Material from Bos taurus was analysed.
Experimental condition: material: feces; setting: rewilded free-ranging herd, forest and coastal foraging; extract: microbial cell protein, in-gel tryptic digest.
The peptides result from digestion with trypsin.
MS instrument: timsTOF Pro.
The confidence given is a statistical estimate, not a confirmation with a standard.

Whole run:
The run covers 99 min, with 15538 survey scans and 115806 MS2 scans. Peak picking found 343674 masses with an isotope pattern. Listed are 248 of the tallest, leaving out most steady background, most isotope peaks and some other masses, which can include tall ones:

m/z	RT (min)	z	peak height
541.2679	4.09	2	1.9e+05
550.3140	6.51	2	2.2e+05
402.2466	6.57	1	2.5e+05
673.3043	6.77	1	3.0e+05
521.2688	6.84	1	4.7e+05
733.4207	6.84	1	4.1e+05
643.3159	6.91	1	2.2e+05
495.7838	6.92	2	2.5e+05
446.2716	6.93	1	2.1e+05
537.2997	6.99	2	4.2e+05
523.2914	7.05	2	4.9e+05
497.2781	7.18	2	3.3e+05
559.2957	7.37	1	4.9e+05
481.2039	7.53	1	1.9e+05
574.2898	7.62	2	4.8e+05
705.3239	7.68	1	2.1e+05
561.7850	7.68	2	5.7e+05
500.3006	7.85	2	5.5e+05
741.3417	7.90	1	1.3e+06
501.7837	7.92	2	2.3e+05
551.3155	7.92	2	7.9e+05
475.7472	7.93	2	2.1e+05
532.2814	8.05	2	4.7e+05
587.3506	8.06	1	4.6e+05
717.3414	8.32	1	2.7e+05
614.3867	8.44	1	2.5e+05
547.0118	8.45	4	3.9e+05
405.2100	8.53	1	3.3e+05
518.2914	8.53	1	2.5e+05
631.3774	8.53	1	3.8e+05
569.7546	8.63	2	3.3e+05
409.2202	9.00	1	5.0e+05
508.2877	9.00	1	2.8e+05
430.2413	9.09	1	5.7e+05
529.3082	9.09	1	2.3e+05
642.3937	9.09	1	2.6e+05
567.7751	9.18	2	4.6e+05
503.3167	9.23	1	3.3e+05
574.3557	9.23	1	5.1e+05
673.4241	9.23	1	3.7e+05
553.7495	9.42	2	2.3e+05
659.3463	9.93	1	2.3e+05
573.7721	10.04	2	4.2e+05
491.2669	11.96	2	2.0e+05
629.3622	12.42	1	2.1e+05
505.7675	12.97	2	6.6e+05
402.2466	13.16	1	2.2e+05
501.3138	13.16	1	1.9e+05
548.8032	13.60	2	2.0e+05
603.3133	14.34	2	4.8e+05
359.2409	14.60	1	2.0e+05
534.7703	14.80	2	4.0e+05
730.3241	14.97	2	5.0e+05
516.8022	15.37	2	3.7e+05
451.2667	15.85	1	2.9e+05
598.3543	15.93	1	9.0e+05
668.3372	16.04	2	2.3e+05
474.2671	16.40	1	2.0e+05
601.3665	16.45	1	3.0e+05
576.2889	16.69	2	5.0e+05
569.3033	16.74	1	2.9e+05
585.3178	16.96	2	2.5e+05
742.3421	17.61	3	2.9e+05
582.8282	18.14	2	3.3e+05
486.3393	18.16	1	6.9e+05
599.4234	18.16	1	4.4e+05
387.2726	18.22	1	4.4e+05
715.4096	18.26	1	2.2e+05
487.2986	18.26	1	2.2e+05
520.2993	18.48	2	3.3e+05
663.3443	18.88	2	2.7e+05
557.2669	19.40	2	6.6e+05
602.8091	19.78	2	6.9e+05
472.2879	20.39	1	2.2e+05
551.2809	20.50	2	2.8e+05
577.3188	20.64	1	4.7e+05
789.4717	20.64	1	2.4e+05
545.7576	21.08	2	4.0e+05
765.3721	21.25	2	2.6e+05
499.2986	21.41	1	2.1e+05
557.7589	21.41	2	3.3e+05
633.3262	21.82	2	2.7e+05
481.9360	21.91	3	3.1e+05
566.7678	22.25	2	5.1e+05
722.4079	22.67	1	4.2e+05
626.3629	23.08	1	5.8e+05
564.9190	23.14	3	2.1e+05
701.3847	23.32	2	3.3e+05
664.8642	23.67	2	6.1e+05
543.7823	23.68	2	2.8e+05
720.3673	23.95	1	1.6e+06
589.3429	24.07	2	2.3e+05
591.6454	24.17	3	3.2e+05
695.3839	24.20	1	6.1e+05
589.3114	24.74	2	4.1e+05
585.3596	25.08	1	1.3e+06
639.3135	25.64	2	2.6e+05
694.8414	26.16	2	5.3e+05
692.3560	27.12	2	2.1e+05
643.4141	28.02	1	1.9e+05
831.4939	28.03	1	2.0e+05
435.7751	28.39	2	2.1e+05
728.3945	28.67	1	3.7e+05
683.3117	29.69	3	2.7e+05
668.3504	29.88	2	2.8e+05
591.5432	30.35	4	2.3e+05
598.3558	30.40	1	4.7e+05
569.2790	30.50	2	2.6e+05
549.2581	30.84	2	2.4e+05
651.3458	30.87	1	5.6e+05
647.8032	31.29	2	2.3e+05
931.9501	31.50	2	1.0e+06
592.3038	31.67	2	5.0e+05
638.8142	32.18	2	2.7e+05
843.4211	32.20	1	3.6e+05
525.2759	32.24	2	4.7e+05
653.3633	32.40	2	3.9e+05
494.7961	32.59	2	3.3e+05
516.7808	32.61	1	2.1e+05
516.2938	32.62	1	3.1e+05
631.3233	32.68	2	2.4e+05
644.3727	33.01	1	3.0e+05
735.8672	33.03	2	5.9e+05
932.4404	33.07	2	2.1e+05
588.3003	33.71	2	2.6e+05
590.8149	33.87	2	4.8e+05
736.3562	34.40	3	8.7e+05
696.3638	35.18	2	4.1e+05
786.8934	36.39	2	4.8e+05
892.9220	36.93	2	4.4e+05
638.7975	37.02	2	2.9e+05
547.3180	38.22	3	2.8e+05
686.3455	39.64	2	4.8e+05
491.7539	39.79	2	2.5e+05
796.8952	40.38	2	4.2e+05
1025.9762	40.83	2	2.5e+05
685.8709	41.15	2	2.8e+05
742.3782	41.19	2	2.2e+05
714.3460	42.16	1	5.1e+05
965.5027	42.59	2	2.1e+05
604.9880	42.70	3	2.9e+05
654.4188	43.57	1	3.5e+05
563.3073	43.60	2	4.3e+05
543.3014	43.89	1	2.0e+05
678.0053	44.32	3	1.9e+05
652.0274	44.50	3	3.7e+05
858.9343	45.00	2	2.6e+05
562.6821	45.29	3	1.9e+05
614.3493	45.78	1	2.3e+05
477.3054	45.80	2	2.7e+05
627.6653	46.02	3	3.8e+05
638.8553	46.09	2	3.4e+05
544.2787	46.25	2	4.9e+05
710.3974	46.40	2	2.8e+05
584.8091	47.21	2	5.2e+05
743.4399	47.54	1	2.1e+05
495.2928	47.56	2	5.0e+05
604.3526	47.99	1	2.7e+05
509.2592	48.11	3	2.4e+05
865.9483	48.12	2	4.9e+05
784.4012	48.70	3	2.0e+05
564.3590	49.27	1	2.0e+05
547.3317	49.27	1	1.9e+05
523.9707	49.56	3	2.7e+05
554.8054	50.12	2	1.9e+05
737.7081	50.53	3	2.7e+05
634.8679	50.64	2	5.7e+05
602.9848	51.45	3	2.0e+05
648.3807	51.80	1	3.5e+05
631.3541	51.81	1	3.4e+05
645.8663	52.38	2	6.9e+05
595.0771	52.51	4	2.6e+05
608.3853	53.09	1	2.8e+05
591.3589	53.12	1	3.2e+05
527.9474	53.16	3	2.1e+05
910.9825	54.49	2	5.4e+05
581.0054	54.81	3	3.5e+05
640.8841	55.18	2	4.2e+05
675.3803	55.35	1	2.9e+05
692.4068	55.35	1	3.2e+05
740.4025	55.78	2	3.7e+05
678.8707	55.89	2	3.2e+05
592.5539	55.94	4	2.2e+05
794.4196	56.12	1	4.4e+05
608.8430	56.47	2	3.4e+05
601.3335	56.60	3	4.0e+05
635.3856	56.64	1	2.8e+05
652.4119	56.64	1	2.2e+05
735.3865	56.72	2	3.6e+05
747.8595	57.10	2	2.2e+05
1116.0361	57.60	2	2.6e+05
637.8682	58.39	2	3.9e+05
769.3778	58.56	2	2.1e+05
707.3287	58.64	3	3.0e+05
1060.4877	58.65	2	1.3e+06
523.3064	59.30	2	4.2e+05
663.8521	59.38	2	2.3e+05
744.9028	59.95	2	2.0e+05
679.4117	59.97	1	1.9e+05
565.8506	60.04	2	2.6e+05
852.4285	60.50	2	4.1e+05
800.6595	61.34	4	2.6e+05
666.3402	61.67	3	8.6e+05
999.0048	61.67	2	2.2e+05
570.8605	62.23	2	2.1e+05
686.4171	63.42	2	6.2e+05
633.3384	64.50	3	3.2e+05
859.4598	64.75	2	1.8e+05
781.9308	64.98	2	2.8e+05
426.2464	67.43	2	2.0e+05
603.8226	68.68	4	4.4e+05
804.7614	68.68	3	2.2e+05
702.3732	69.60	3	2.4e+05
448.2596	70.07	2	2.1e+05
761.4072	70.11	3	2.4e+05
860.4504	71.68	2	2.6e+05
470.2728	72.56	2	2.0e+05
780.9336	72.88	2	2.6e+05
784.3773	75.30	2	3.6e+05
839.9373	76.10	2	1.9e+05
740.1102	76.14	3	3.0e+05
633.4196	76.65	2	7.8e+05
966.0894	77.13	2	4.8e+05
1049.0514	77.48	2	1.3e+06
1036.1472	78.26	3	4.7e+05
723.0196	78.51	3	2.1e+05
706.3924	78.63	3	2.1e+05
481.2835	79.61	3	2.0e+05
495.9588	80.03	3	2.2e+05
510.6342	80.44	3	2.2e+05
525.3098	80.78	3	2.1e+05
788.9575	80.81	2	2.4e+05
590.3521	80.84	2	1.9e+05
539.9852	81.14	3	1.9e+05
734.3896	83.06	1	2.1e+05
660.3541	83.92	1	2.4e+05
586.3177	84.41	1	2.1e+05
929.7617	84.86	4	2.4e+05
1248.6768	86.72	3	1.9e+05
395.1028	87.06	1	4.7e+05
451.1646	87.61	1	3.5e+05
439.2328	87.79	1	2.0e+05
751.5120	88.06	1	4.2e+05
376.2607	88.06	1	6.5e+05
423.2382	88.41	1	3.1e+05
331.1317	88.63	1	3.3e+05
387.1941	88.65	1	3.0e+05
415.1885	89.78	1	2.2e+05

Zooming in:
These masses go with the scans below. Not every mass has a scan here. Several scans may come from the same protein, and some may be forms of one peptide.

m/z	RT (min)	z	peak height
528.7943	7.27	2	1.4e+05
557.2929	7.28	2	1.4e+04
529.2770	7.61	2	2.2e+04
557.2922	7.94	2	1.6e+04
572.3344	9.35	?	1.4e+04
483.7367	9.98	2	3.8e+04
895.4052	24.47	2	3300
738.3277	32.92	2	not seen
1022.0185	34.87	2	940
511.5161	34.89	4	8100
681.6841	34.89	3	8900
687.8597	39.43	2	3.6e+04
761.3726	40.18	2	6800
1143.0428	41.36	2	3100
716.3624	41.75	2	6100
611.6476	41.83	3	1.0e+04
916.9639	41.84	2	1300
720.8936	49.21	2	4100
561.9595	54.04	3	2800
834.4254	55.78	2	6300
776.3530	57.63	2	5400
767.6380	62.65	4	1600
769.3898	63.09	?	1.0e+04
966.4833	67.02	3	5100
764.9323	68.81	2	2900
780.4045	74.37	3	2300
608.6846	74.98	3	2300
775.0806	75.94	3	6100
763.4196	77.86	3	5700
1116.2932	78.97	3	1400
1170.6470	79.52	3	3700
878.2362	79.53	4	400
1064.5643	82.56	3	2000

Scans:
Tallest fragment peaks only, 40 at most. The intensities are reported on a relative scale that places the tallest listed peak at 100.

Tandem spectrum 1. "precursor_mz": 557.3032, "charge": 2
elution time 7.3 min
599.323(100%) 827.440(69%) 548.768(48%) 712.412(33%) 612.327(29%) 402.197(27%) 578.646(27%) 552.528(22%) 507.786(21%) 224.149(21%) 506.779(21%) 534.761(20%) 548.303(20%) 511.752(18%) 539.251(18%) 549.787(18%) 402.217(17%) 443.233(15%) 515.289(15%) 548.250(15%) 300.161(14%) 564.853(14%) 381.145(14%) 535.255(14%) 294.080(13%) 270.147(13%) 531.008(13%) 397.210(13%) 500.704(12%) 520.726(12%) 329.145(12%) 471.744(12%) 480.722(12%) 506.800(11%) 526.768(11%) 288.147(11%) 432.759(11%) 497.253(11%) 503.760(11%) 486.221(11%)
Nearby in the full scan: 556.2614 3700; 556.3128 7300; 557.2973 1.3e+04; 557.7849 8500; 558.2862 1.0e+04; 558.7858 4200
Peak labels:
* 599.32 = y5
* 300.16 = y5^2
* 712.41 = y6 +L
* 827.44 = y7 +D
* 506.78 = y8^2 +K(cam)
* 402.20 = b3 +TK(cam)D
* 515.29 = b4 +L
* 612.33 = b5 +P
* 270.15 = b2-NH3
* 397.21 = b7-H2O^2
* 548.30 = p-H2O^2
Assignment: TK(cam)DLPQAQR
Reliability: 0.20
Competing matches: (cam)-TKDLPQAQR, probability 0.10
Source protein: Hemopexin (HPX, Q3SZV7), if the peptide is right

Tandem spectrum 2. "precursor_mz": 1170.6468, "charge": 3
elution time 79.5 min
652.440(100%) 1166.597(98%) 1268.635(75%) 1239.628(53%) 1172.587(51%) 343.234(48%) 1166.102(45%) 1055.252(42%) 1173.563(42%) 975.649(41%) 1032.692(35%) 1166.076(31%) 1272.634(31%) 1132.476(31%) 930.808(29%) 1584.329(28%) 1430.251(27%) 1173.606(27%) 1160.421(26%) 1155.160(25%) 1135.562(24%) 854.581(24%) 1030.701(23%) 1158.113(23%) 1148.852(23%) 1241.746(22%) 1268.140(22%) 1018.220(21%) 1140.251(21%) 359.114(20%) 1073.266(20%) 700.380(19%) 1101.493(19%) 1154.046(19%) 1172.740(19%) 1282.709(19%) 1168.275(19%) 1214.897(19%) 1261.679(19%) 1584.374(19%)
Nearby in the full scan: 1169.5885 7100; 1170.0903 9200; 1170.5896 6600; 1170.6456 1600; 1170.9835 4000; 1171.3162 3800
Peak labels:
* 343.23 = y3 +PVK
* 652.44 = y6 +PIV
* 975.65 = y9 +PIL
* 1032.69 = y10 +G
* 1261.68 = y23^2
* 1166.10 = b21^2
* 1239.63 = b22^2 +F
* 1268.14 = b23^2 +G
* 1584.33 = b29^2
* 1166.60 = b21^2 13C
Assignment: YIAPTILTDVDPGTKVM(ox)QEEIFGPILPIVPVK
Reliability: 0.60
Competing matches: none
Source protein: Aldehyde dehydrogenase family 3 member A2 (ALDH3A2, A0A3Q1LJ52), if the peptide is right

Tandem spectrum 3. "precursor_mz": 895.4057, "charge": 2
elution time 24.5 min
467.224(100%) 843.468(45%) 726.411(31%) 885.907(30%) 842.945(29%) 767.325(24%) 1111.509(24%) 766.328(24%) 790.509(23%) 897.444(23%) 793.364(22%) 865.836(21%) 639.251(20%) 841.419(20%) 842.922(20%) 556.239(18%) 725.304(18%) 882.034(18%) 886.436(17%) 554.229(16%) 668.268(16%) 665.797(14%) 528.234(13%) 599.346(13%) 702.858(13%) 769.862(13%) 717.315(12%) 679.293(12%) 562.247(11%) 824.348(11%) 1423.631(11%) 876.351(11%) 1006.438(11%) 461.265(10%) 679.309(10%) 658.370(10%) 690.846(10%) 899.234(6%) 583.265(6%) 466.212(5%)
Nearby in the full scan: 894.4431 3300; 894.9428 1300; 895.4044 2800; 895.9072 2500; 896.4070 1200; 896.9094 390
Peak labels:
* 467.22 = y3 +YER
* 679.31 = y5 +PD
* 766.33 = y6 +S
* 793.36 = y13^2
* 554.23 = b5
* 668.27 = b6 +N
* 767.33 = b7 +V
* 1111.51 = b10 +KES
* 1006.44 = y8-NH3
Assignment: GFYGENVKESPDYER
Reliability: 0.99
Competing matches: none
Source protein: Aldehyde dehydrogenase family 3 member A2 (ALDH3A2, A0A3Q1LJ52)

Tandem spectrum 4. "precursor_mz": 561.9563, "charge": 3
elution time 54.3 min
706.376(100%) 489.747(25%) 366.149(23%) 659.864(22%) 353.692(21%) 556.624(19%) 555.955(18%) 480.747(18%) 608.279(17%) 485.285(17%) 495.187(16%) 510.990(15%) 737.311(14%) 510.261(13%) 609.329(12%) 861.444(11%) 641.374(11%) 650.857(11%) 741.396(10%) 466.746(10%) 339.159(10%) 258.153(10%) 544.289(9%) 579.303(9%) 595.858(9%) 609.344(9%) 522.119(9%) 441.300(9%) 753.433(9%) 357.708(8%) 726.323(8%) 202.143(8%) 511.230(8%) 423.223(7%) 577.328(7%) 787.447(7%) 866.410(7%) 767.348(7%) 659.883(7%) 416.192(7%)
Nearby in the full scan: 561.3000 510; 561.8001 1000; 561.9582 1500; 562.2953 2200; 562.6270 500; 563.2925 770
Peak labels:
* 423.22 = y3 +FEK
* 510.26 = y4 +S
* 609.33 = y5 +V
* 706.38 = y6 +P
* 353.69 = y6^2
* 659.86 = y11^2
* 741.40 = y12^2 +Y
* 366.15 = b2 +W(ox)Y
* 495.19 = b3 +E
* 608.28 = b4 +I
* 737.31 = b5 +E
* 489.75 = b7^2 +KI
* 650.86 = y11-H2O^2
* 480.75 = b7-H2O^2
* 579.30 = b9-NH3^2
* 555.96 = p-H2O^3
Assignment: W(ox)YEIEKIPVSFEK
Reliability: 0.90
Competing matches: none
Source protein: Apolipoprotein D (APOD, Q32KY0)

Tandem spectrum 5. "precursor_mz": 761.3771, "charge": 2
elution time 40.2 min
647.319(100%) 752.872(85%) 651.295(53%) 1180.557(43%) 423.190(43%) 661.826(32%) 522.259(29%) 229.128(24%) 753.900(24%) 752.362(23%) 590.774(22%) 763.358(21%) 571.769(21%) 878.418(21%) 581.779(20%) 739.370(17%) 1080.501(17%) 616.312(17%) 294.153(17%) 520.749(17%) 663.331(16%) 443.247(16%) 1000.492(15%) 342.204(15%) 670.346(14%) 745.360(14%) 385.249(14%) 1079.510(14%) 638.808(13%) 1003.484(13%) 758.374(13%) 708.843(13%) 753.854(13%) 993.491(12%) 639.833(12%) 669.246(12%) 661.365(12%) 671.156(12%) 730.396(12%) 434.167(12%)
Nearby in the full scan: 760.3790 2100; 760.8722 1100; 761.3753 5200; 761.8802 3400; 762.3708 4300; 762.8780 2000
Peak labels:
* 294.15 = y2 +KM(ox)
* 423.19 = y3 +E
* 522.26 = y4 +V
* 651.30 = y5 +E
* 878.42 = y7 +NI
* 1079.51 = y9 +SN
* 1180.56 = y10 +T
* 590.77 = y10^2
* 647.32 = y11^2 +L
* 342.20 = b3 +DIL
* 443.25 = b4 +T
* 758.37 = b7 +SNN
* 1000.49 = b9 +IE
* 581.78 = y10-H2O^2
* 638.81 = y11-NH3^2
* 670.35 = b12-NH3^2
* 752.36 = p-H2O^2
* 752.87 = p-NH3^2
Assignment: DILTSNNIEVEKM(ox)
Reliability: 0.99
Competing matches: none
Source protein: Apolipoprotein D (APOD, Q32KY0)

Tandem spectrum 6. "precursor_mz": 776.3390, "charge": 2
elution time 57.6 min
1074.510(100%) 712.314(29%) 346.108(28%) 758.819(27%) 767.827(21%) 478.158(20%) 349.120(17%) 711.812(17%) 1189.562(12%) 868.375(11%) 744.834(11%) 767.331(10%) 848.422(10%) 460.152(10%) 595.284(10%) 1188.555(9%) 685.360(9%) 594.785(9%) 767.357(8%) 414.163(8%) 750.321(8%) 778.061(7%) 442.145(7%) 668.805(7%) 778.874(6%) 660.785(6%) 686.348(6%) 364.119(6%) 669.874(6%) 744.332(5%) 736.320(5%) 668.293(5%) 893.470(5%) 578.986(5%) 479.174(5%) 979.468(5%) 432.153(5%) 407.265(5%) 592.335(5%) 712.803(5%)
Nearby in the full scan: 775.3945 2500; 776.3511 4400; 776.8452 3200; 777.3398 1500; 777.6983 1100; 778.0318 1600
Peak labels:
* 407.27 = y3 +LFK
* 685.36 = y5 +DY
* 848.42 = y6 +Y
* 1074.51 = y8 +PE
* 1188.56 = y9 +N
* 594.79 = y9^2
* 668.29 = y10^2 +M(ox)
* 711.81 = y11^2 +S
* 364.12 = b3 +(ac)-SSM(ox)
* 478.16 = b4 +N
* 346.11 = b3-H2O
* 414.16 = b4-CH4SO
* 460.15 = b4-H2O
* 744.33 = p-CH4SO^2
* 767.33 = p-H2O^2
* 767.83 = p-NH3^2
* 595.28 = y9^2 13C
* 712.31 = y11^2 13C
* 1189.56 = y9 13C
Assignment: (ac)-SSM(ox)NPEYDYLFK
Reliability: 0.99
Competing matches: none
Source protein: small monomeric GTPase (RAB1A, A1L528)

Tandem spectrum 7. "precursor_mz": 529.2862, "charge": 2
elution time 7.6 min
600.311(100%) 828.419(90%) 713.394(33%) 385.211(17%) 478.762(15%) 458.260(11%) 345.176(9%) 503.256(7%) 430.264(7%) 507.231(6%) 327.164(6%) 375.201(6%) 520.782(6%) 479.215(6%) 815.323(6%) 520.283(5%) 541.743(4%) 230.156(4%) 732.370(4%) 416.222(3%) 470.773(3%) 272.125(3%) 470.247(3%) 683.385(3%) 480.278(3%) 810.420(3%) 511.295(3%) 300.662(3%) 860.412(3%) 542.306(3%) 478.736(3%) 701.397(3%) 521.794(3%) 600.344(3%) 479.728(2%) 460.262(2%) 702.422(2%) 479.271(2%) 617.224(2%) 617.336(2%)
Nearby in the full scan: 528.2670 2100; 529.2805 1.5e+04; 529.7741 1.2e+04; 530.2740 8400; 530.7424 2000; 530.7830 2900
Peak labels:
* 375.20 = y3 +AQ(deam)R
* 503.26 = y4 +Q
* 600.31 = y5 +P
* 300.66 = y5^2
* 713.39 = y6 +L
* 828.42 = y7 +D
* 478.76 = y8^2 +K
* 345.18 = b3 +TKD
* 458.26 = b4 +L
* 683.39 = b6 +PQ
* 810.42 = y7-H2O
* 470.25 = y8-NH3^2
* 327.16 = b3-H2O
* 430.26 = a4
* 520.28 = p-H2O^2
* 520.78 = p-NH3^2
Assignment: TKDLPQAQ(deam)R
Reliability: 0.95
Competing matches: none
Source protein: Hemopexin (HPX, Q3SZV7)

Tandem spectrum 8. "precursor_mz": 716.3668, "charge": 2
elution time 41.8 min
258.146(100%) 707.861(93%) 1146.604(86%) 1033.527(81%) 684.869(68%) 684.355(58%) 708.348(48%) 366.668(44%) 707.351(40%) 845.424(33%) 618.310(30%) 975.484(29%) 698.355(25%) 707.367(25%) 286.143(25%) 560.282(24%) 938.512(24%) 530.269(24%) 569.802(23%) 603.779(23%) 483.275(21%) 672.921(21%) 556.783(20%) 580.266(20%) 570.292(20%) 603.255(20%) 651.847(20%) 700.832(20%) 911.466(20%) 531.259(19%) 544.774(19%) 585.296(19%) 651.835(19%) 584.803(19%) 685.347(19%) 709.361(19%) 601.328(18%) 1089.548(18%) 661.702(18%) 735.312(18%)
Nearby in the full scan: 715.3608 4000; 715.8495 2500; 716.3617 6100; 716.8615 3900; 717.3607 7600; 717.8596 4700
Peak labels: none
Assignment: unknown

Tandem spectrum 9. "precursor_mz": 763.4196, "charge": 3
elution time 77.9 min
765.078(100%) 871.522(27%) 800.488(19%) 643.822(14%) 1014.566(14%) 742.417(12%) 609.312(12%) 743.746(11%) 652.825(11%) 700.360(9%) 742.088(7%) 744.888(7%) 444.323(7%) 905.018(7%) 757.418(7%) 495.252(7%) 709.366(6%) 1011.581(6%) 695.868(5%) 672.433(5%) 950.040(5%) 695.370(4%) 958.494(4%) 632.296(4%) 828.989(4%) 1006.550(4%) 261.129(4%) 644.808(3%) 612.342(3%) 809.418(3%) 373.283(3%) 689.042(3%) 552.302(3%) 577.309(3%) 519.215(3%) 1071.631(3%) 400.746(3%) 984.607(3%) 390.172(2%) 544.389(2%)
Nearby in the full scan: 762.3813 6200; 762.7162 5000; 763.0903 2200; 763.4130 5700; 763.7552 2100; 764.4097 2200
Peak labels:
* 373.28 = y3 +LLK
* 444.32 = y4 +A
* 672.43 = y6 +EV
* 800.49 = y7 +Q
* 400.75 = y7^2
* 871.52 = y8 +A
* 984.61 = y9 +L
* 1071.63 = y10 +S
* 828.99 = y15^2
* 950.04 = y17^2 +EL
* 1014.57 = y18^2 +E
* 261.13 = b2 +M(ox)L
* 390.17 = b3 +E
* 519.22 = b4 +E
* 632.30 = b5 +L
* 495.25 = b8^2 +KTQ
* 609.31 = b10^2 +LD
* 652.83 = b11^2 +S
* 709.37 = b12^2 +L
* 744.89 = b13^2 +A
* 958.49 = b17^2
* 643.82 = b11-H2O^2
* 700.36 = b12-H2O^2
* 742.09 = p-CH4SO^3
* 757.42 = p-H2O^3
* 742.42 = p-CH4SO^3 13C
Assignment: M(ox)LEELKTQLDSLAQEVALLK
Reliability: 0.99
Competing matches: none
Source protein: Tetranectin (CLEC3B, Q2KIS7)

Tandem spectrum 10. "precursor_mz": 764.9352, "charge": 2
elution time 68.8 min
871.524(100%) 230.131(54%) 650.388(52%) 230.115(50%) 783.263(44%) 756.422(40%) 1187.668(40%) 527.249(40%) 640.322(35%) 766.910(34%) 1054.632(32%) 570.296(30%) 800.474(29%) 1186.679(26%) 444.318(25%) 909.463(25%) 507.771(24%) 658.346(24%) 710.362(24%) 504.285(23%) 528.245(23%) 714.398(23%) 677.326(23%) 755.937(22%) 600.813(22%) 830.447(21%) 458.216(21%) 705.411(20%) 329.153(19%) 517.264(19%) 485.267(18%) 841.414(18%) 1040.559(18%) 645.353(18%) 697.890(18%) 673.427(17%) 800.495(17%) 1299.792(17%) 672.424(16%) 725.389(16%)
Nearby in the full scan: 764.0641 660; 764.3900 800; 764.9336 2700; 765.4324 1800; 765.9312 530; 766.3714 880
Relative to scan 9, the neutral mass is about 759.38 Da lighter. The peaks in common include that scan's y4, y6, y7 and y8.
Peak labels:
* 444.32 = y4
* 672.42 = y6 +EV
* 800.50 = y7 +Q
* 871.52 = y8 +A
* 1186.68 = y11 +DSL
* 650.39 = y12^2 +L
* 714.40 = y13^2 +Q
* 230.12 = b2 +TQ
* 458.22 = b4 +LD
* 658.35 = b6 +SL
* 1054.63 = y10-NH3
* 705.41 = y13-H2O^2
* 527.25 = b5-H2O
* 640.32 = b6-H2O
* 755.94 = p-H2O^2
* 756.42 = p-NH3^2
Assignment: TQLDSLAQEVALLK
Reliability: 0.99
Competing matches: none
Source protein: Tetranectin (CLEC3B, Q2KIS7)

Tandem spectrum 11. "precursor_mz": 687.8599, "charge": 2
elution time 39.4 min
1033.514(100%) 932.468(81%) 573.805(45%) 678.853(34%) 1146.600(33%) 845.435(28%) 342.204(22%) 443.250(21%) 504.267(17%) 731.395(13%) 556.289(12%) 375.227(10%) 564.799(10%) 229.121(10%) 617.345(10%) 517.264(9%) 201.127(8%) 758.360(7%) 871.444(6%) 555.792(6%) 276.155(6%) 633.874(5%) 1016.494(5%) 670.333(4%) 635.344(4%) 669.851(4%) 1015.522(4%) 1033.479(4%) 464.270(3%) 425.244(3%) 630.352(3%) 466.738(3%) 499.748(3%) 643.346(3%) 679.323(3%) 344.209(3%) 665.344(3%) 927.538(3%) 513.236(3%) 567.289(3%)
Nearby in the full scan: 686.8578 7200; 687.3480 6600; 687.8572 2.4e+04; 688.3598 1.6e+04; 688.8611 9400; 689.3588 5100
Against scan 5, this peptide measures about 147.03 Da lighter. Shared peaks include scan 5's b3, b4 and b7. Moved by the same mass: scan 5's y3 to 276.16 (y2 here), y4 to 375.23 (y3 here), y5 to 504.27 (y4 here), y7 to 731.40 (y6 here), y9 to 932.47 (y8 here).
Peak labels:
* 276.16 = y2 +EK
* 375.23 = y3 +V
* 504.27 = y4 +E
* 617.35 = y5 +I
* 731.40 = y6 +N
* 845.44 = y7 +N
* 932.47 = y8 +S
* 466.74 = y8^2
* 1033.51 = y9 +T
* 517.26 = y9^2
* 1146.60 = y10 +L
* 573.81 = y10^2
* 630.35 = y11^2 +I
* 229.12 = b2 +DI
* 342.20 = b3 +L
* 443.25 = b4 +T
* 758.36 = b7 +SNN
* 871.44 = b8 +I
* 1015.52 = y9-H2O
* 1016.49 = y9-NH3
* 564.80 = y10-H2O^2
* 425.24 = b4-H2O
* 201.13 = a2
* 678.85 = p-H2O^2
Assignment: DILTSNNIEVEK
Reliability: 0.99
Competing matches: none
Source protein: Apolipoprotein D (APOD, Q32KY0)

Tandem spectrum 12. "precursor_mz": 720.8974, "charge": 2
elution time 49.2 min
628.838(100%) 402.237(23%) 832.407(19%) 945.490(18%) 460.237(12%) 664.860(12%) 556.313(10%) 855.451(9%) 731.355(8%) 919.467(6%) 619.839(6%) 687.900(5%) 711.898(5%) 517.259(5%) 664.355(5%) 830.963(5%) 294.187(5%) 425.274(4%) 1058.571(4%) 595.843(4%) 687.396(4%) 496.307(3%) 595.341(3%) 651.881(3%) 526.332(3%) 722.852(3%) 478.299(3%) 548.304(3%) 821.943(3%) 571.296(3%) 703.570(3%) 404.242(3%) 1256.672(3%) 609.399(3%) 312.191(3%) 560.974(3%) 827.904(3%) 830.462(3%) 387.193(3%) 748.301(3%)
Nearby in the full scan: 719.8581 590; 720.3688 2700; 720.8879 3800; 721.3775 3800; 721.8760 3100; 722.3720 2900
Peak labels:
* 402.24 = y4
* 517.26 = y5 +D
* 731.36 = y7 +DV
* 832.41 = y8 +T
* 945.49 = y9 +L
* 1058.57 = y10 +I
* 1256.67 = y12 +PT
* 628.84 = y12^2
* 664.36 = y13^2 +A
* 496.31 = b5
* 609.40 = b6 +L
* 619.84 = y12-H2O^2
* 478.30 = b5-H2O
* 711.90 = p-H2O^2
* 312.19 = internal PTI
* 425.27 = internal PTIL
Assignment: IAPTILTDVDPGTK
Reliability: 0.99
Competing matches: none
Source protein: Aldehyde dehydrogenase family 3 member A2 (ALDH3A2, A0A3Q1LJ52)

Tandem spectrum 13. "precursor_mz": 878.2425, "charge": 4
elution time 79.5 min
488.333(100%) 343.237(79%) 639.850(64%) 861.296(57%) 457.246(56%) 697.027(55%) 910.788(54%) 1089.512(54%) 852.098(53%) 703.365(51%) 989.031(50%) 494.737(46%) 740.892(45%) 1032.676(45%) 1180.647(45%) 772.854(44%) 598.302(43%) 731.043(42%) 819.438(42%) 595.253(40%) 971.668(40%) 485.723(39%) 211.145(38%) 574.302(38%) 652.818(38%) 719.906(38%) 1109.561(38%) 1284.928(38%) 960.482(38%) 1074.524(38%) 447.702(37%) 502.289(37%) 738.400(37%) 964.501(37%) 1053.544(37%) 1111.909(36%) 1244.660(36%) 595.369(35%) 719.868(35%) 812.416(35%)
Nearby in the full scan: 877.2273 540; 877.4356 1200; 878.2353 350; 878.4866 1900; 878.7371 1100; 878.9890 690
Peak labels:
* 343.24 = y3 +PVK
* 488.33 = y9^2
* 1032.68 = y10 +G
* 1109.56 = b20^2
Assignment: YIAPTILTDVDPGTKVM(ox)QEEIFGPILPIVPVK
Reliability: 0.60
Competing matches: none
Source protein: Aldehyde dehydrogenase family 3 member A2 (ALDH3A2, A0A3Q1LJ52), if the peptide is right

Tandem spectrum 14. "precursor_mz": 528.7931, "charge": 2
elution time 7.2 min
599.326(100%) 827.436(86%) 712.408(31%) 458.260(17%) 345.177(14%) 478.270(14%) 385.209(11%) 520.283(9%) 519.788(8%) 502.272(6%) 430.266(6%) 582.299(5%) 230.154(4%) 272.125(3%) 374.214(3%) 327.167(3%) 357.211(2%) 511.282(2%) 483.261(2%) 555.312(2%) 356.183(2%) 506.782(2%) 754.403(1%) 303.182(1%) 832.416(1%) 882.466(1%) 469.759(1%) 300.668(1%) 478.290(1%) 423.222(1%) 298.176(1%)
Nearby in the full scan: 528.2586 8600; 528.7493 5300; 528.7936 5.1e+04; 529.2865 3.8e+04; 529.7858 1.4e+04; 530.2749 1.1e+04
Relative to scan 7, this peptide measures about 0.99 Da lighter. Shared peaks include scan 7's b3 and b4. Shifted by that mass: that scan's y3 to 374.21, y4 to 502.27, y5 to 599.33, y6 to 712.41, y7 to 827.44.
Peak labels:
* 374.21 = y3 +AQR
* 502.27 = y4 +Q
* 599.33 = y5 +P
* 712.41 = y6 +L
* 827.44 = y7 +D
* 478.27 = y8^2 +K
* 345.18 = b3 +TKD
* 458.26 = b4 +L
* 555.31 = b5 +P
* 754.40 = b7 +QA
* 882.47 = b8 +Q
* 582.30 = y5-NH3
* 469.76 = y8-NH3^2
* 327.17 = b3-H2O
* 430.27 = a4
* 519.79 = p-H2O^2
* 520.28 = p-NH3^2
* 357.21 = internal KDL
Assignment: TKDLPQAQR
Reliability: 0.99
Competing matches: none
Source protein: Hemopexin (HPX, Q3SZV7)

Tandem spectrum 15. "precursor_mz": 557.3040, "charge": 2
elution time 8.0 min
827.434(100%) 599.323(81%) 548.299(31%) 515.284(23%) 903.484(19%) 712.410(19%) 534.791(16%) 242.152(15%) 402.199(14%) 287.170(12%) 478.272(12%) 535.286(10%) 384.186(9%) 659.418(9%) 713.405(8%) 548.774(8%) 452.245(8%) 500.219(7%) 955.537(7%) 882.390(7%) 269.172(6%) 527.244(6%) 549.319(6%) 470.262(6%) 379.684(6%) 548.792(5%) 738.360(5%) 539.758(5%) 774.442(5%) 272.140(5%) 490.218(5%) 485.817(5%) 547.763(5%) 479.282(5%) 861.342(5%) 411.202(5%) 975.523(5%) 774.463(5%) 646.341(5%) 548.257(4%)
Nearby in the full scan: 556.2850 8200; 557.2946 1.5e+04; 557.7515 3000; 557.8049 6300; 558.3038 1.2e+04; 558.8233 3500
Against scan 14, this peptide measures about 57.02 Da heavier. The peaks in common include that scan's y5, y6, y7 and y8^2. Shifted by that mass: that scan's b3 to 402.20, b4 to 515.28.
Peak labels:
* 599.32 = y5
* 712.41 = y6 +L
* 827.43 = y7 +D
* 955.54 = y8 +K
* 478.27 = y8^2
* 287.17 = b2 +(cam)-TK
* 402.20 = b3 +D
* 515.28 = b4 +L
* 384.19 = b3-H2O
* 548.30 = p-H2O^2
* 548.79 = p-NH3^2
Assignment: (cam)-TKDLPQAQR
Reliability: 0.65
Competing matches: none
Source protein: Hemopexin (HPX, Q3SZV7), if the peptide is right

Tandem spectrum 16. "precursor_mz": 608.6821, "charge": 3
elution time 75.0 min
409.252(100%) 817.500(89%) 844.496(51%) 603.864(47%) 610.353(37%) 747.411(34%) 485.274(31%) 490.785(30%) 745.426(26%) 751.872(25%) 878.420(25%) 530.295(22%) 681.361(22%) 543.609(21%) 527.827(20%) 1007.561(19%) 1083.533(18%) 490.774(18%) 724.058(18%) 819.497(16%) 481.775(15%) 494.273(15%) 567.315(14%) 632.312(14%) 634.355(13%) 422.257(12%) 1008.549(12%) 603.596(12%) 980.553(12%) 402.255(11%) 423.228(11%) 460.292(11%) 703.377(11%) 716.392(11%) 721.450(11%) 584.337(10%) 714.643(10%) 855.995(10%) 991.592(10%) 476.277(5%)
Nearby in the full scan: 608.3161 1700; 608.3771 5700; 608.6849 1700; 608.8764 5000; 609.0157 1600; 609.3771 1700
Peak labels:
* 494.27 = y4
* 817.50 = y7 +PLL
* 409.25 = y7^2
* 980.55 = y8 +Y
* 490.79 = y8^2
* 856.00 = y14^2
* 745.43 = b6
* 844.50 = b7 +V
* 1007.56 = b8 +Y
* 481.78 = y8-H2O^2
* 485.27 = internal KDQL
Assignment: LFKDQLVYPLLAFTR
Reliability: 0.90
Competing matches: none
Source protein: F-box only protein 7 (FBXO7, Q2T9S7)

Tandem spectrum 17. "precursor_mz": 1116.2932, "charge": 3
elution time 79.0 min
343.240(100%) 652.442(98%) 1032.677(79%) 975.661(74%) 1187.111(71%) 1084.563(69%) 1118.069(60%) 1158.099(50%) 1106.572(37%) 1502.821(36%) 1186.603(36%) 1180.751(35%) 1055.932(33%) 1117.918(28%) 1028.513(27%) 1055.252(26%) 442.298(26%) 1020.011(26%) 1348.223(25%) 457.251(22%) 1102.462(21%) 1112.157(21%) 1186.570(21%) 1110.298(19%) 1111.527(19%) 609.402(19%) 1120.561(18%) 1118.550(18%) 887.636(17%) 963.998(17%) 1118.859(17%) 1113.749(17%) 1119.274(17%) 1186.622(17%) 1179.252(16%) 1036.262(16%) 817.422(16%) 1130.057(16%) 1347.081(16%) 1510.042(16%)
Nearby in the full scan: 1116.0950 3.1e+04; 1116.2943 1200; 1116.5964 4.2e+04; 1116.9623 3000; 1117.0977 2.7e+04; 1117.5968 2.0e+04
Peak labels:
* 343.24 = y3 +PVK
* 442.30 = y4 +V
* 652.44 = y6 +PI
* 975.66 = y9 +PIL
* 1032.68 = y10 +G
* 609.40 = b6
* 1084.56 = b20^2
* 1158.10 = b21^2 +F
* 1186.60 = b22^2 +G
* 1348.22 = b25^2 +PIL
* 1502.82 = b28^2 +PIV
* 1110.30 = p-H2O^3
* 1187.11 = b22^2 13C
Assignment: IAPTILTDVDPGTKVM(ox)QEEIFGPILPIVPVK
Reliability: 0.35
Competing matches: IAPTILTDVDP(ox)GTKVMQEEIFGPILPIVPVK, probability 0.20
Source protein: Aldehyde dehydrogenase family 3 member A2 (ALDH3A2, A0A3Q1LJ52), if the peptide is right

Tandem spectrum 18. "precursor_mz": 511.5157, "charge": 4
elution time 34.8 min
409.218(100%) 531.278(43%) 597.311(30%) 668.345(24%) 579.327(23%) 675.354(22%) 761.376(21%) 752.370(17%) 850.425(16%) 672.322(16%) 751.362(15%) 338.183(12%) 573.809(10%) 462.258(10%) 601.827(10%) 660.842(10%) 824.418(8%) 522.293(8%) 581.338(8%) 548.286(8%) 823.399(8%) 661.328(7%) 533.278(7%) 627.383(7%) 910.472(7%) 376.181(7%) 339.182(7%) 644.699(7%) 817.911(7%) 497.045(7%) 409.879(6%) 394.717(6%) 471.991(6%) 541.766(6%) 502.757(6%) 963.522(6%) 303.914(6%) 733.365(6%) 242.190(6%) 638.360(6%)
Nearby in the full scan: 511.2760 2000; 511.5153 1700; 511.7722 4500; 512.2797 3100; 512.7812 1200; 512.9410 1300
Peak labels:
* 338.18 = y2 +YR
* 409.22 = y3 +A
* 579.33 = y5 +GI
* 823.40 = y7 +DE
* 597.31 = y10^2 +LKE
* 675.35 = y12^2 +GV
* 242.19 = b2 +KL
* 531.28 = b5 +SSD
* 751.36 = b7 +YG
* 376.18 = b7^2
* 850.43 = b8 +V
* 963.52 = b9 +L
* 668.35 = b12^2 +KED
* 761.38 = b14^2 +EG
* 817.91 = b15^2 +I
* 733.37 = b7-H2O
* 601.83 = b11-H2O^2
* 752.37 = b14-H2O^2
Assignment: KLSSDYGVLKEDEGIAYR
Reliability: 0.99
Competing matches: none
Source protein: Peroxiredoxin-2 (PRDX2, Q9BGI3)

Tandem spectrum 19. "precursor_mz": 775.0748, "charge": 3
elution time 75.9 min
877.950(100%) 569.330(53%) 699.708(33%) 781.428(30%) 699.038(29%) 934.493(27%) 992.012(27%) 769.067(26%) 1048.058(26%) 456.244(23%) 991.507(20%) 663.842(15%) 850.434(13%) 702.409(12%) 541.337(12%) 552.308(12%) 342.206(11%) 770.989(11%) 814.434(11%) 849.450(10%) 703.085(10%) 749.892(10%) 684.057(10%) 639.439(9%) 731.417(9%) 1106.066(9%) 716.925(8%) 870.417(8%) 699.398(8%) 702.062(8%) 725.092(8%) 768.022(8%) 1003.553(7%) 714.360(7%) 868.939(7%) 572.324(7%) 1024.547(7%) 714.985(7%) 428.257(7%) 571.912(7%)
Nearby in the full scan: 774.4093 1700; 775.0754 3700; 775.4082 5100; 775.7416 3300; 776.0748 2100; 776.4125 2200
Peak labels:
* 781.43 = y6
* 663.84 = y10^2
* 714.36 = y11^2 +T
* 749.89 = y12^2 +A
* 849.45 = y14^2 +AQ
* 877.95 = y15^2 +G
* 934.49 = y16^2 +L
* 991.51 = y17^2 +N
* 1048.06 = y18^2 +L
* 699.04 = y18^3
* 342.21 = b3 +LDL
* 456.24 = b4 +N
* 569.33 = b5 +L
* 868.94 = y15-H2O^2
* 552.31 = b5-NH3
* 541.34 = a5
* 769.07 = p-H2O^3
* 992.01 = y17^2 13C
Assignment: LDLNLGAQATW(ox)TELPWLHTK
Reliability: 0.35
Competing matches: none
Source protein: Hemopexin (HPX, Q3SZV7), if the peptide is right

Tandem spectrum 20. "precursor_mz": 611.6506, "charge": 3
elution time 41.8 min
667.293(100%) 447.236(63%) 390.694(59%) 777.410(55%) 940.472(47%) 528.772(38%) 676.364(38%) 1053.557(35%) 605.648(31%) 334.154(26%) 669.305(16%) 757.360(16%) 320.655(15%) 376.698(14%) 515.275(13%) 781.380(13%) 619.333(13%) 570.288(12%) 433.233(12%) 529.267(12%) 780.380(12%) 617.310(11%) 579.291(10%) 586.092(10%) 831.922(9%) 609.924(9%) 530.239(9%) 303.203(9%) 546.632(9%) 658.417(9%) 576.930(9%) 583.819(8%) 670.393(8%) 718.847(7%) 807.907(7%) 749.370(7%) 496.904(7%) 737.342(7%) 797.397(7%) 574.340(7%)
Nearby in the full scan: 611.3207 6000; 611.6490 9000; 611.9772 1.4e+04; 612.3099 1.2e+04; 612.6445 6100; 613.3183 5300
Peak labels:
* 303.20 = y3 +VGK
* 619.33 = y6 +NTT
* 676.36 = y7 +G
* 777.41 = y8 +T
* 940.47 = y9 +Y
* 1053.56 = y10 +L
* 583.82 = y11^2 +I
* 530.24 = b4
* 667.29 = b5 +H
* 334.15 = b5^2
* 780.38 = b6 +I
* 390.69 = b6^2
* 447.24 = b7^2 +L
* 528.77 = b8^2 +Y
* 579.29 = b9^2 +T
* 570.29 = b9-H2O^2
* 757.36 = b13-NH3^2
* 605.65 = p-H2O^3
Assignment: (pyro)-QRFDHILYTGNTTVGK
Reliability: 0.99
Competing matches: none
Source protein: Aldehyde dehydrogenase family 3 member A2 (ALDH3A2, A0A3Q1LJ52)

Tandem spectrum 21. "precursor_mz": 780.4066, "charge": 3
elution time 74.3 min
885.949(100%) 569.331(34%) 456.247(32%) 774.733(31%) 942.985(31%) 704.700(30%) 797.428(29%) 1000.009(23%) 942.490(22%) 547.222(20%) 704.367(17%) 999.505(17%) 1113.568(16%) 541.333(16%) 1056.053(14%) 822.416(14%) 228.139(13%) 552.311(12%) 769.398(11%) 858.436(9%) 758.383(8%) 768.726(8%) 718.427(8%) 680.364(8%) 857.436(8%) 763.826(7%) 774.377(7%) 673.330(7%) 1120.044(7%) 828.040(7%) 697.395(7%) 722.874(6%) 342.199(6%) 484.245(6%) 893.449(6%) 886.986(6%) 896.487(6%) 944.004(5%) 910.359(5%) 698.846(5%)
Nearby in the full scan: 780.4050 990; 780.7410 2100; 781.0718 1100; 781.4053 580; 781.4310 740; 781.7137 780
Peak labels:
* 857.44 = y14^2
* 885.95 = y15^2 +G
* 942.49 = y16^2 +L
* 999.51 = y17^2 +N
* 1056.05 = y18^2 +L
* 704.37 = y18^3
* 1113.57 = y19^2 +D
* 456.25 = b4
* 569.33 = b5 +L
* 697.40 = b7 +GA
* 896.49 = b9 +QA
* 680.36 = b7-NH3
* 541.33 = a5
* 774.73 = p-NH3^3
* 704.70 = y18^3 13C
* 942.99 = y16^2 13C
* 1000.01 = y17^2 13C
Assignment: LDLNLGAQATWTELPW(diox)LHTK
Reliability: 0.20
Competing matches: LDLNLGAQATW(diox)TELPWLHTK, probability 0.15
Source protein: Hemopexin (HPX, Q3SZV7), if the peptide is right

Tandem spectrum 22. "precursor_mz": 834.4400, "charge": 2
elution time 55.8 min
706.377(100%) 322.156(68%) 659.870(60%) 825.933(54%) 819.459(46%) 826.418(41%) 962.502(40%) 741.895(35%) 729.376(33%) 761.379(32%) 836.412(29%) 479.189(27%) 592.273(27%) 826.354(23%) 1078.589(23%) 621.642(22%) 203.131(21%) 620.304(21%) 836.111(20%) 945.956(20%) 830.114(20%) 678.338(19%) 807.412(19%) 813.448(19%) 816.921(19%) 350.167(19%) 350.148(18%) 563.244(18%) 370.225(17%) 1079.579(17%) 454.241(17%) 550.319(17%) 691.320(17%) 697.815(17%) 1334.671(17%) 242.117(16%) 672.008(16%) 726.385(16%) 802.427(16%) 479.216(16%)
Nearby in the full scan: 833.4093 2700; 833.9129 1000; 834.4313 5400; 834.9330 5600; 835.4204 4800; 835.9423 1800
Peak labels:
* 706.38 = y6
* 819.46 = y7 +I
* 659.87 = y11^2
* 350.15 = b2 +WY
* 479.19 = b3 +E
* 592.27 = b4 +I
* 962.50 = b7 +EKI
* 761.38 = b12^2
* 802.43 = y7-NH3
* 322.16 = a2
* 825.93 = p-NH3^2
Assignment: WYEIEKIPVSFEK
Reliability: 0.98
Competing matches: none
Source protein: Apolipoprotein D (APOD, Q32KY0)

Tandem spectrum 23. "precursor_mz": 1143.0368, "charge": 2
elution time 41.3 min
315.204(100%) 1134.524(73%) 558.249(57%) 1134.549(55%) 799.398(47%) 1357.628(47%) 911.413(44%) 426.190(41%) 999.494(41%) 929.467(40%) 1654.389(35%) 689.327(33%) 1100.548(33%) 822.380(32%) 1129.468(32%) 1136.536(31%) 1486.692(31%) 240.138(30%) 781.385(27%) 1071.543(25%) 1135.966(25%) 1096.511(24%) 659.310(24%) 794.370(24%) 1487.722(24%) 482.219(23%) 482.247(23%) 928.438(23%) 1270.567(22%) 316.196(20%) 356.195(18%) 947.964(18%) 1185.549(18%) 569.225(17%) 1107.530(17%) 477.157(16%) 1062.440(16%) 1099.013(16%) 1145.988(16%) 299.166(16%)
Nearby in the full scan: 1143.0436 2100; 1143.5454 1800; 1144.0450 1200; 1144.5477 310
Peak labels:
* 315.20 = y3 +PAK
* 999.49 = y9
* 1100.55 = y10 +T
* 1357.63 = y13 +GEA
* 1486.69 = y14 +E
* 1107.53 = y21^2
* 558.25 = b6
* 799.40 = b8 +QI
* 928.44 = b9 +E
* 1185.55 = b12 +GEA
* 1099.01 = y21-NH3^2
* 426.19 = b5-H2O
* 781.39 = b8-H2O
* 911.41 = b9-NH3
* 1096.51 = b11-H2O
* 1134.52 = p-NH3^2
* 356.20 = internal NQI
Assignment: ADGTVNQIEGEATPEN(deam)ITEPAK
Reliability: 0.70
Competing matches: none
Source protein: Apolipoprotein D (APOD, Q32KY0), if the peptide is right

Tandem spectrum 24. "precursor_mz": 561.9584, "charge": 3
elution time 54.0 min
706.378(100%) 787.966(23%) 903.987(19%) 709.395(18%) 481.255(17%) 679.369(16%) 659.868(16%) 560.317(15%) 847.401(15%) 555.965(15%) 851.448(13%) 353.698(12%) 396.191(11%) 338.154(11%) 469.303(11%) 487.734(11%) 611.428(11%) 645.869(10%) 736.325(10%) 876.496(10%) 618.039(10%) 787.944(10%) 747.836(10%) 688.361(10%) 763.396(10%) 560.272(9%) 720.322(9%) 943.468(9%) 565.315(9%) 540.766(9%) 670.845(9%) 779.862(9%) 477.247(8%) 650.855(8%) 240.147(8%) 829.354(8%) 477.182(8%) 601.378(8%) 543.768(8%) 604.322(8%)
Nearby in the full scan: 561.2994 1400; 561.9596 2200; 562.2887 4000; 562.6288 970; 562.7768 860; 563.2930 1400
Peak labels: none
Assignment: unknown

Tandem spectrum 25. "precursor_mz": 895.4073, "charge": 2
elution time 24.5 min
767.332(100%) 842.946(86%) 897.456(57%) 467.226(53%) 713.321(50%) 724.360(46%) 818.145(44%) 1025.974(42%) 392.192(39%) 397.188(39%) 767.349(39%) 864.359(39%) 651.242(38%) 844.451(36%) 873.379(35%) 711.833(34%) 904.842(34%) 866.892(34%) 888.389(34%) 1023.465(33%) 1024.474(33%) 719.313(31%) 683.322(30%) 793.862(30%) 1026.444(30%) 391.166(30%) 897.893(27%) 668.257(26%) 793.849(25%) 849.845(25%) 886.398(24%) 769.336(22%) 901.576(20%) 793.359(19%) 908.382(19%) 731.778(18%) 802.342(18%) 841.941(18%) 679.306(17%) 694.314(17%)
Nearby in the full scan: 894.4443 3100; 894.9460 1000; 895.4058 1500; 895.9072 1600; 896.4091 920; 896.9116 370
Same precursor as scan 3 and at about the same time. Recurring here: scan 3's b6, b7, y3, y5 and y13^2.
Peak labels:
* 467.23 = y3 +YER
* 679.31 = y5 +PD
* 1023.47 = y8 +KES
* 683.32 = y11^2 +ENV
* 711.83 = y12^2 +G
* 793.36 = y13^2 +Y
* 866.89 = y14^2 +F
* 668.26 = b6
* 767.33 = b7 +V
* 1024.47 = b9 +KE
* 651.24 = b6-NH3
* 886.40 = p-H2O^2
* 793.86 = y13^2 13C
Assignment: GFYGENVKESPDYER
Reliability: 0.99
Competing matches: none
Source protein: Aldehyde dehydrogenase family 3 member A2 (ALDH3A2, A0A3Q1LJ52)

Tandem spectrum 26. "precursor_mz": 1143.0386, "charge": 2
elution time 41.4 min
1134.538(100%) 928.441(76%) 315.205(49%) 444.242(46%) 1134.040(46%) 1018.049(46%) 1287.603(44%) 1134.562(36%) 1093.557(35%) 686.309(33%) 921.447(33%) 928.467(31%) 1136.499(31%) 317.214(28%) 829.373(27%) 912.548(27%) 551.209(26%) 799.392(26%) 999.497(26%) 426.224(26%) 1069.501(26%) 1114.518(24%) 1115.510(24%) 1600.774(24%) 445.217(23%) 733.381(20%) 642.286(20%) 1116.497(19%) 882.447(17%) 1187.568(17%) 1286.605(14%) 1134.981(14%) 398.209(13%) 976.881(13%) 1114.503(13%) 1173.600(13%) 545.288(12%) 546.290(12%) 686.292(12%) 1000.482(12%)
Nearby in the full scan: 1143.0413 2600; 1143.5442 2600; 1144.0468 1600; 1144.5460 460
Peak labels:
* 315.21 = y3 +PAK
* 444.24 = y4 +E
* 545.29 = y5 +T
* 999.50 = y9
* 921.45 = y17^2
* 686.31 = b7
* 799.39 = b8 +I
* 928.44 = b9 +E
* 1114.50 = b11 +GE
* 1286.61 = b13 +AT
* 1134.04 = p-H2O^2
* 1134.54 = p-NH3^2
Assignment: ADGTVNQIEGEATPEN(deam)ITEPAK
Reliability: 0.80
Competing matches: none
Source protein: Apolipoprotein D (APOD, Q32KY0), if the peptide is right

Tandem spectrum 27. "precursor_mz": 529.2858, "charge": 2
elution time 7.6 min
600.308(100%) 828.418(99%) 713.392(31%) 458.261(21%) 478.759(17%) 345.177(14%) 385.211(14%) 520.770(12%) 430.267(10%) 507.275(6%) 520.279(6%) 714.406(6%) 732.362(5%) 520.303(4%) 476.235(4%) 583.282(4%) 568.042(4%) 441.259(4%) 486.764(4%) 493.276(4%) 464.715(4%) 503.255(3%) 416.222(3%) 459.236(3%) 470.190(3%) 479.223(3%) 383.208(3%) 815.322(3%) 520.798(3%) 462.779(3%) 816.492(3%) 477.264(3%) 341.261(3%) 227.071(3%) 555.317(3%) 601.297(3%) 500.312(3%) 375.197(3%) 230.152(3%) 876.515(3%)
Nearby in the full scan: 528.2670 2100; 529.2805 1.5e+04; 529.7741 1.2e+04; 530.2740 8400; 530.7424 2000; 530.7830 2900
Same precursor as scan 7 and at about the same time. Recurring here: that scan's b3, b4, y3, y4, y5, y6, y7 and y8^2.
Peak labels:
* 375.20 = y3 +AQ(deam)R
* 503.26 = y4 +Q
* 600.31 = y5 +P
* 713.39 = y6 +L
* 828.42 = y7 +D
* 478.76 = y8^2 +K
* 230.15 = b2 +TK
* 345.18 = b3 +D
* 458.26 = b4 +L
* 555.32 = b5 +P
* 583.28 = y5-NH3
* 430.27 = a4
* 520.28 = p-H2O^2
* 520.77 = p-NH3^2
Assignment: TKDLPQAQ(deam)R
Reliability: 0.95
Competing matches: none
Source protein: Hemopexin (HPX, Q3SZV7)

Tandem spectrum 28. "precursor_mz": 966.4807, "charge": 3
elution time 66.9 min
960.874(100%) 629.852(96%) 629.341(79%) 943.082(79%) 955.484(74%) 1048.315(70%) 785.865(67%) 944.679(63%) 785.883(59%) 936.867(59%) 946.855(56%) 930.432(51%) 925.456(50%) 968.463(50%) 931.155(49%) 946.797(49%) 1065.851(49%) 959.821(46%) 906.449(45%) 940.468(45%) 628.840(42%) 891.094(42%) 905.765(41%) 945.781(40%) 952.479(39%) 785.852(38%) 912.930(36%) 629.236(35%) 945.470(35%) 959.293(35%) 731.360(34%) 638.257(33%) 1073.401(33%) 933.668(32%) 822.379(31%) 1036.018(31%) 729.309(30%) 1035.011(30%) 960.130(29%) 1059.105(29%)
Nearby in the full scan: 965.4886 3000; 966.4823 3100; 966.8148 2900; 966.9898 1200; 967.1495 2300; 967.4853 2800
Compared with scan 12, the neutral mass is about 1456.64 Da heavier. The peaks in common include that scan's y7, y9 and y12^2.
Peak labels:
* 731.36 = y7
* 945.47 = y9 +LT
* 628.84 = y12^2 +PTI
* 729.31 = b13^2
* 785.87 = b14^2 +I
* 968.46 = b18-NH3^2
Assignment: IAFGGEM(ox)DEATRYIAPTILTDVDPGTK
Reliability: 0.60
Competing matches: none
Source protein: Aldehyde dehydrogenase family 3 member A2 (ALDH3A2, A0A3Q1LJ52), if the peptide is right

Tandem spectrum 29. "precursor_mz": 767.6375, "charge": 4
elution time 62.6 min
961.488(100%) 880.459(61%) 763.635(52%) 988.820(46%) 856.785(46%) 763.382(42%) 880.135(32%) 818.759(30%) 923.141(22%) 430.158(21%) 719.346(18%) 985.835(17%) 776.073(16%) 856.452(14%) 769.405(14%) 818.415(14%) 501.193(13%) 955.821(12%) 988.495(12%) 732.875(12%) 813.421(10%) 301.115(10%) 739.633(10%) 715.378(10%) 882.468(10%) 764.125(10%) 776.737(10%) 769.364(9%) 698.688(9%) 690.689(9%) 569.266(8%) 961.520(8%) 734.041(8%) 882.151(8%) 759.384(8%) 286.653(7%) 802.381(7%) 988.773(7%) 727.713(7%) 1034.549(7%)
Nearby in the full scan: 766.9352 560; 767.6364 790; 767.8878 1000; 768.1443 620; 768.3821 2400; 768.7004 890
Peak labels:
* 719.35 = y6
* 818.42 = y7 +V
* 769.41 = y13^2
* 776.07 = y19^3
* 818.76 = y20^3 +Q
* 856.45 = y21^3 +I
* 880.14 = y22^3 +A
* 923.14 = y23^3 +E
* 961.49 = y24^3 +D
* 301.12 = b3 +NAD
* 430.16 = b4 +E
* 501.19 = b5 +A
* 763.38 = p-NH3^4
* 763.64 = p-NH3^4 13C
Assignment: NADEAIQFINEREKPLAFYVFSHNSK
Reliability: 0.90
Competing matches: none
Source protein: Aldehyde dehydrogenase family 3 member A2 (ALDH3A2, A0A3Q1LJ52)

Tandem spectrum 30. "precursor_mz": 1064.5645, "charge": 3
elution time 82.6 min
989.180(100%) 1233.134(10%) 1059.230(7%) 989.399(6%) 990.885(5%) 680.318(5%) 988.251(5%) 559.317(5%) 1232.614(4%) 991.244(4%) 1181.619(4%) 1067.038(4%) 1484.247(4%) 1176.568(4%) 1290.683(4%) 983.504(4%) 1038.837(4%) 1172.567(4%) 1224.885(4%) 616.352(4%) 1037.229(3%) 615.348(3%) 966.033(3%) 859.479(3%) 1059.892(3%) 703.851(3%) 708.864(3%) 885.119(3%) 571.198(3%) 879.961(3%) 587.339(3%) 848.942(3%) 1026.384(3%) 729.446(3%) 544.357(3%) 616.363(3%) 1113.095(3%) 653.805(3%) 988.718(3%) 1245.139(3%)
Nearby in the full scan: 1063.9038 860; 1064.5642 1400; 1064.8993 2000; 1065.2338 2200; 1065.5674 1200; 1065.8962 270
Peak labels:
* 544.36 = y4
* 559.32 = y9^2
* 1232.61 = y22^2
* 989.18 = y26^3
* 615.35 = b5
* 1181.62 = b10-H2O
Assignment: LLPQYLDQDLYAVVTGGVEETTELLKQR
Reliability: 0.60
Competing matches: none
Source protein: Aldehyde dehydrogenase family 3 member A2 (ALDH3A2, A0A3Q1LJ52), if the peptide is right

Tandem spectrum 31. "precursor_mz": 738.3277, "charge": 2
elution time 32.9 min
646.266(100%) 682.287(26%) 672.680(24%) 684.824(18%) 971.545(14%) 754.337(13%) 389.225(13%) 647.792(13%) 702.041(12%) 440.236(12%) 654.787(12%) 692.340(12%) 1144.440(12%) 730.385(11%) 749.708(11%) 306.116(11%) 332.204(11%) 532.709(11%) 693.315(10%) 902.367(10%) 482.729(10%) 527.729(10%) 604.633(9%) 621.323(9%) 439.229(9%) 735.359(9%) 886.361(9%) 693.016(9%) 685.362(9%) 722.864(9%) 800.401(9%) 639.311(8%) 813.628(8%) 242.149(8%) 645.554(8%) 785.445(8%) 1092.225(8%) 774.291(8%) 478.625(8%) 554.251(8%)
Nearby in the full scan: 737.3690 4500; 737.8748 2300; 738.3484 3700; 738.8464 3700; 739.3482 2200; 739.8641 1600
Peak labels:
* 439.23 = y3 +TRY
* 639.31 = y5 +EA
* 754.34 = y6 +D
* 646.27 = y11^2
* 647.79 = b12^2
Assignment: IAFGGEM(ox)DEATRY
Reliability: 0.99
Competing matches: none
Source protein: Aldehyde dehydrogenase family 3 member A2 (ALDH3A2, A0A3Q1LJ52)

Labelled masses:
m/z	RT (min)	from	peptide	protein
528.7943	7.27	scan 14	TKDLPQAQR	HPX
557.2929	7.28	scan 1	TK(cam)DLPQAQR (only a guess)	HPX, if the peptide is right
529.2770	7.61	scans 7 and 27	TKDLPQAQ(deam)R	HPX
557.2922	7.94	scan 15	(cam)-TKDLPQAQR (uncertain)	HPX, if the peptide is right
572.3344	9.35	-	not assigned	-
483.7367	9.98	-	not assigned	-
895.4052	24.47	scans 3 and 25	GFYGENVKESPDYER	ALDH3A2
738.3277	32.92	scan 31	IAFGGEM(ox)DEATRY	ALDH3A2
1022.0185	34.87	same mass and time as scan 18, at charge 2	KLSSDYGVLKEDEGIAYR	PRDX2
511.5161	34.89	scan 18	KLSSDYGVLKEDEGIAYR	PRDX2
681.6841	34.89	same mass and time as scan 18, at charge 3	KLSSDYGVLKEDEGIAYR	PRDX2
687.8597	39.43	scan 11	DILTSNNIEVEK	APOD
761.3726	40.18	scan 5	DILTSNNIEVEKM(ox)	APOD
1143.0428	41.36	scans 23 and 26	ADGTVNQIEGEATPEN(deam)ITEPAK (uncertain)	APOD, if the peptide is right
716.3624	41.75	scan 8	not assigned	-
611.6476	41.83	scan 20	(pyro)-QRFDHILYTGNTTVGK	ALDH3A2
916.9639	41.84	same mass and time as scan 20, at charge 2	(pyro)-QRFDHILYTGNTTVGK	ALDH3A2
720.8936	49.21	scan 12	IAPTILTDVDPGTK	ALDH3A2
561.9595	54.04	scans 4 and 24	W(ox)YEIEKIPVSFEK	APOD
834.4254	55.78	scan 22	WYEIEKIPVSFEK	APOD
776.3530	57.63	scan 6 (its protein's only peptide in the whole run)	(ac)-SSM(ox)NPEYDYLFK	RAB1A (rests on one peptide)
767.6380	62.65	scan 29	NADEAIQFINEREKPLAFYVFSHNSK	ALDH3A2
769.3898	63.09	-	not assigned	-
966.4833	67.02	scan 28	IAFGGEM(ox)DEATRYIAPTILTDVDPGTK (uncertain)	ALDH3A2, if the peptide is right
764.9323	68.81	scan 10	TQLDSLAQEVALLK	CLEC3B
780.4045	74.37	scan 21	LDLNLGAQATWTELPW(diox)LHTK (only a guess)	HPX, if the peptide is right
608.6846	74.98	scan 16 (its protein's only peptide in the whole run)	LFKDQLVYPLLAFTR	FBXO7 (rests on one peptide)
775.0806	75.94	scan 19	LDLNLGAQATW(ox)TELPWLHTK (only a guess)	HPX, if the peptide is right
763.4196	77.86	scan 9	M(ox)LEELKTQLDSLAQEVALLK	CLEC3B
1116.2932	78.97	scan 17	IAPTILTDVDPGTKVM(ox)QEEIFGPILPIVPVK (only a guess)	ALDH3A2, if the peptide is right
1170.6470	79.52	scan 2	YIAPTILTDVDPGTKVM(ox)QEEIFGPILPIVPVK (uncertain)	ALDH3A2, if the peptide is right
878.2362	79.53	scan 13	YIAPTILTDVDPGTKVM(ox)QEEIFGPILPIVPVK (uncertain)	ALDH3A2, if the peptide is right
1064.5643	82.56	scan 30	LLPQYLDQDLYAVVTGGVEETTELLKQR (uncertain)	ALDH3A2, if the peptide is right

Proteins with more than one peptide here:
- Scans 3, 12, 20, 25, 29 and 31: 5 peptides of Aldehyde dehydrogenase family 3 member A2 (ALDH3A2, A0A3Q1LJ52). These scans cover residues 221-236, 312-326, 345-371 and 389-414 of its 549 residues. Scans 2, 13, 17, 28 and 30 may belong here too.
- Scans 4, 5, 11 and 22: 3 peptides of Apolipoprotein D (APOD, Q32KY0). These scans cover residues 46-58 and 165-177 of its 189 residues. Scans 23 and 26 may belong here too.
- Scans 9 and 10: 2 peptides of Tetranectin (CLEC3B, Q2KIS7). These scans cover residues 43-62 of its 202 residues.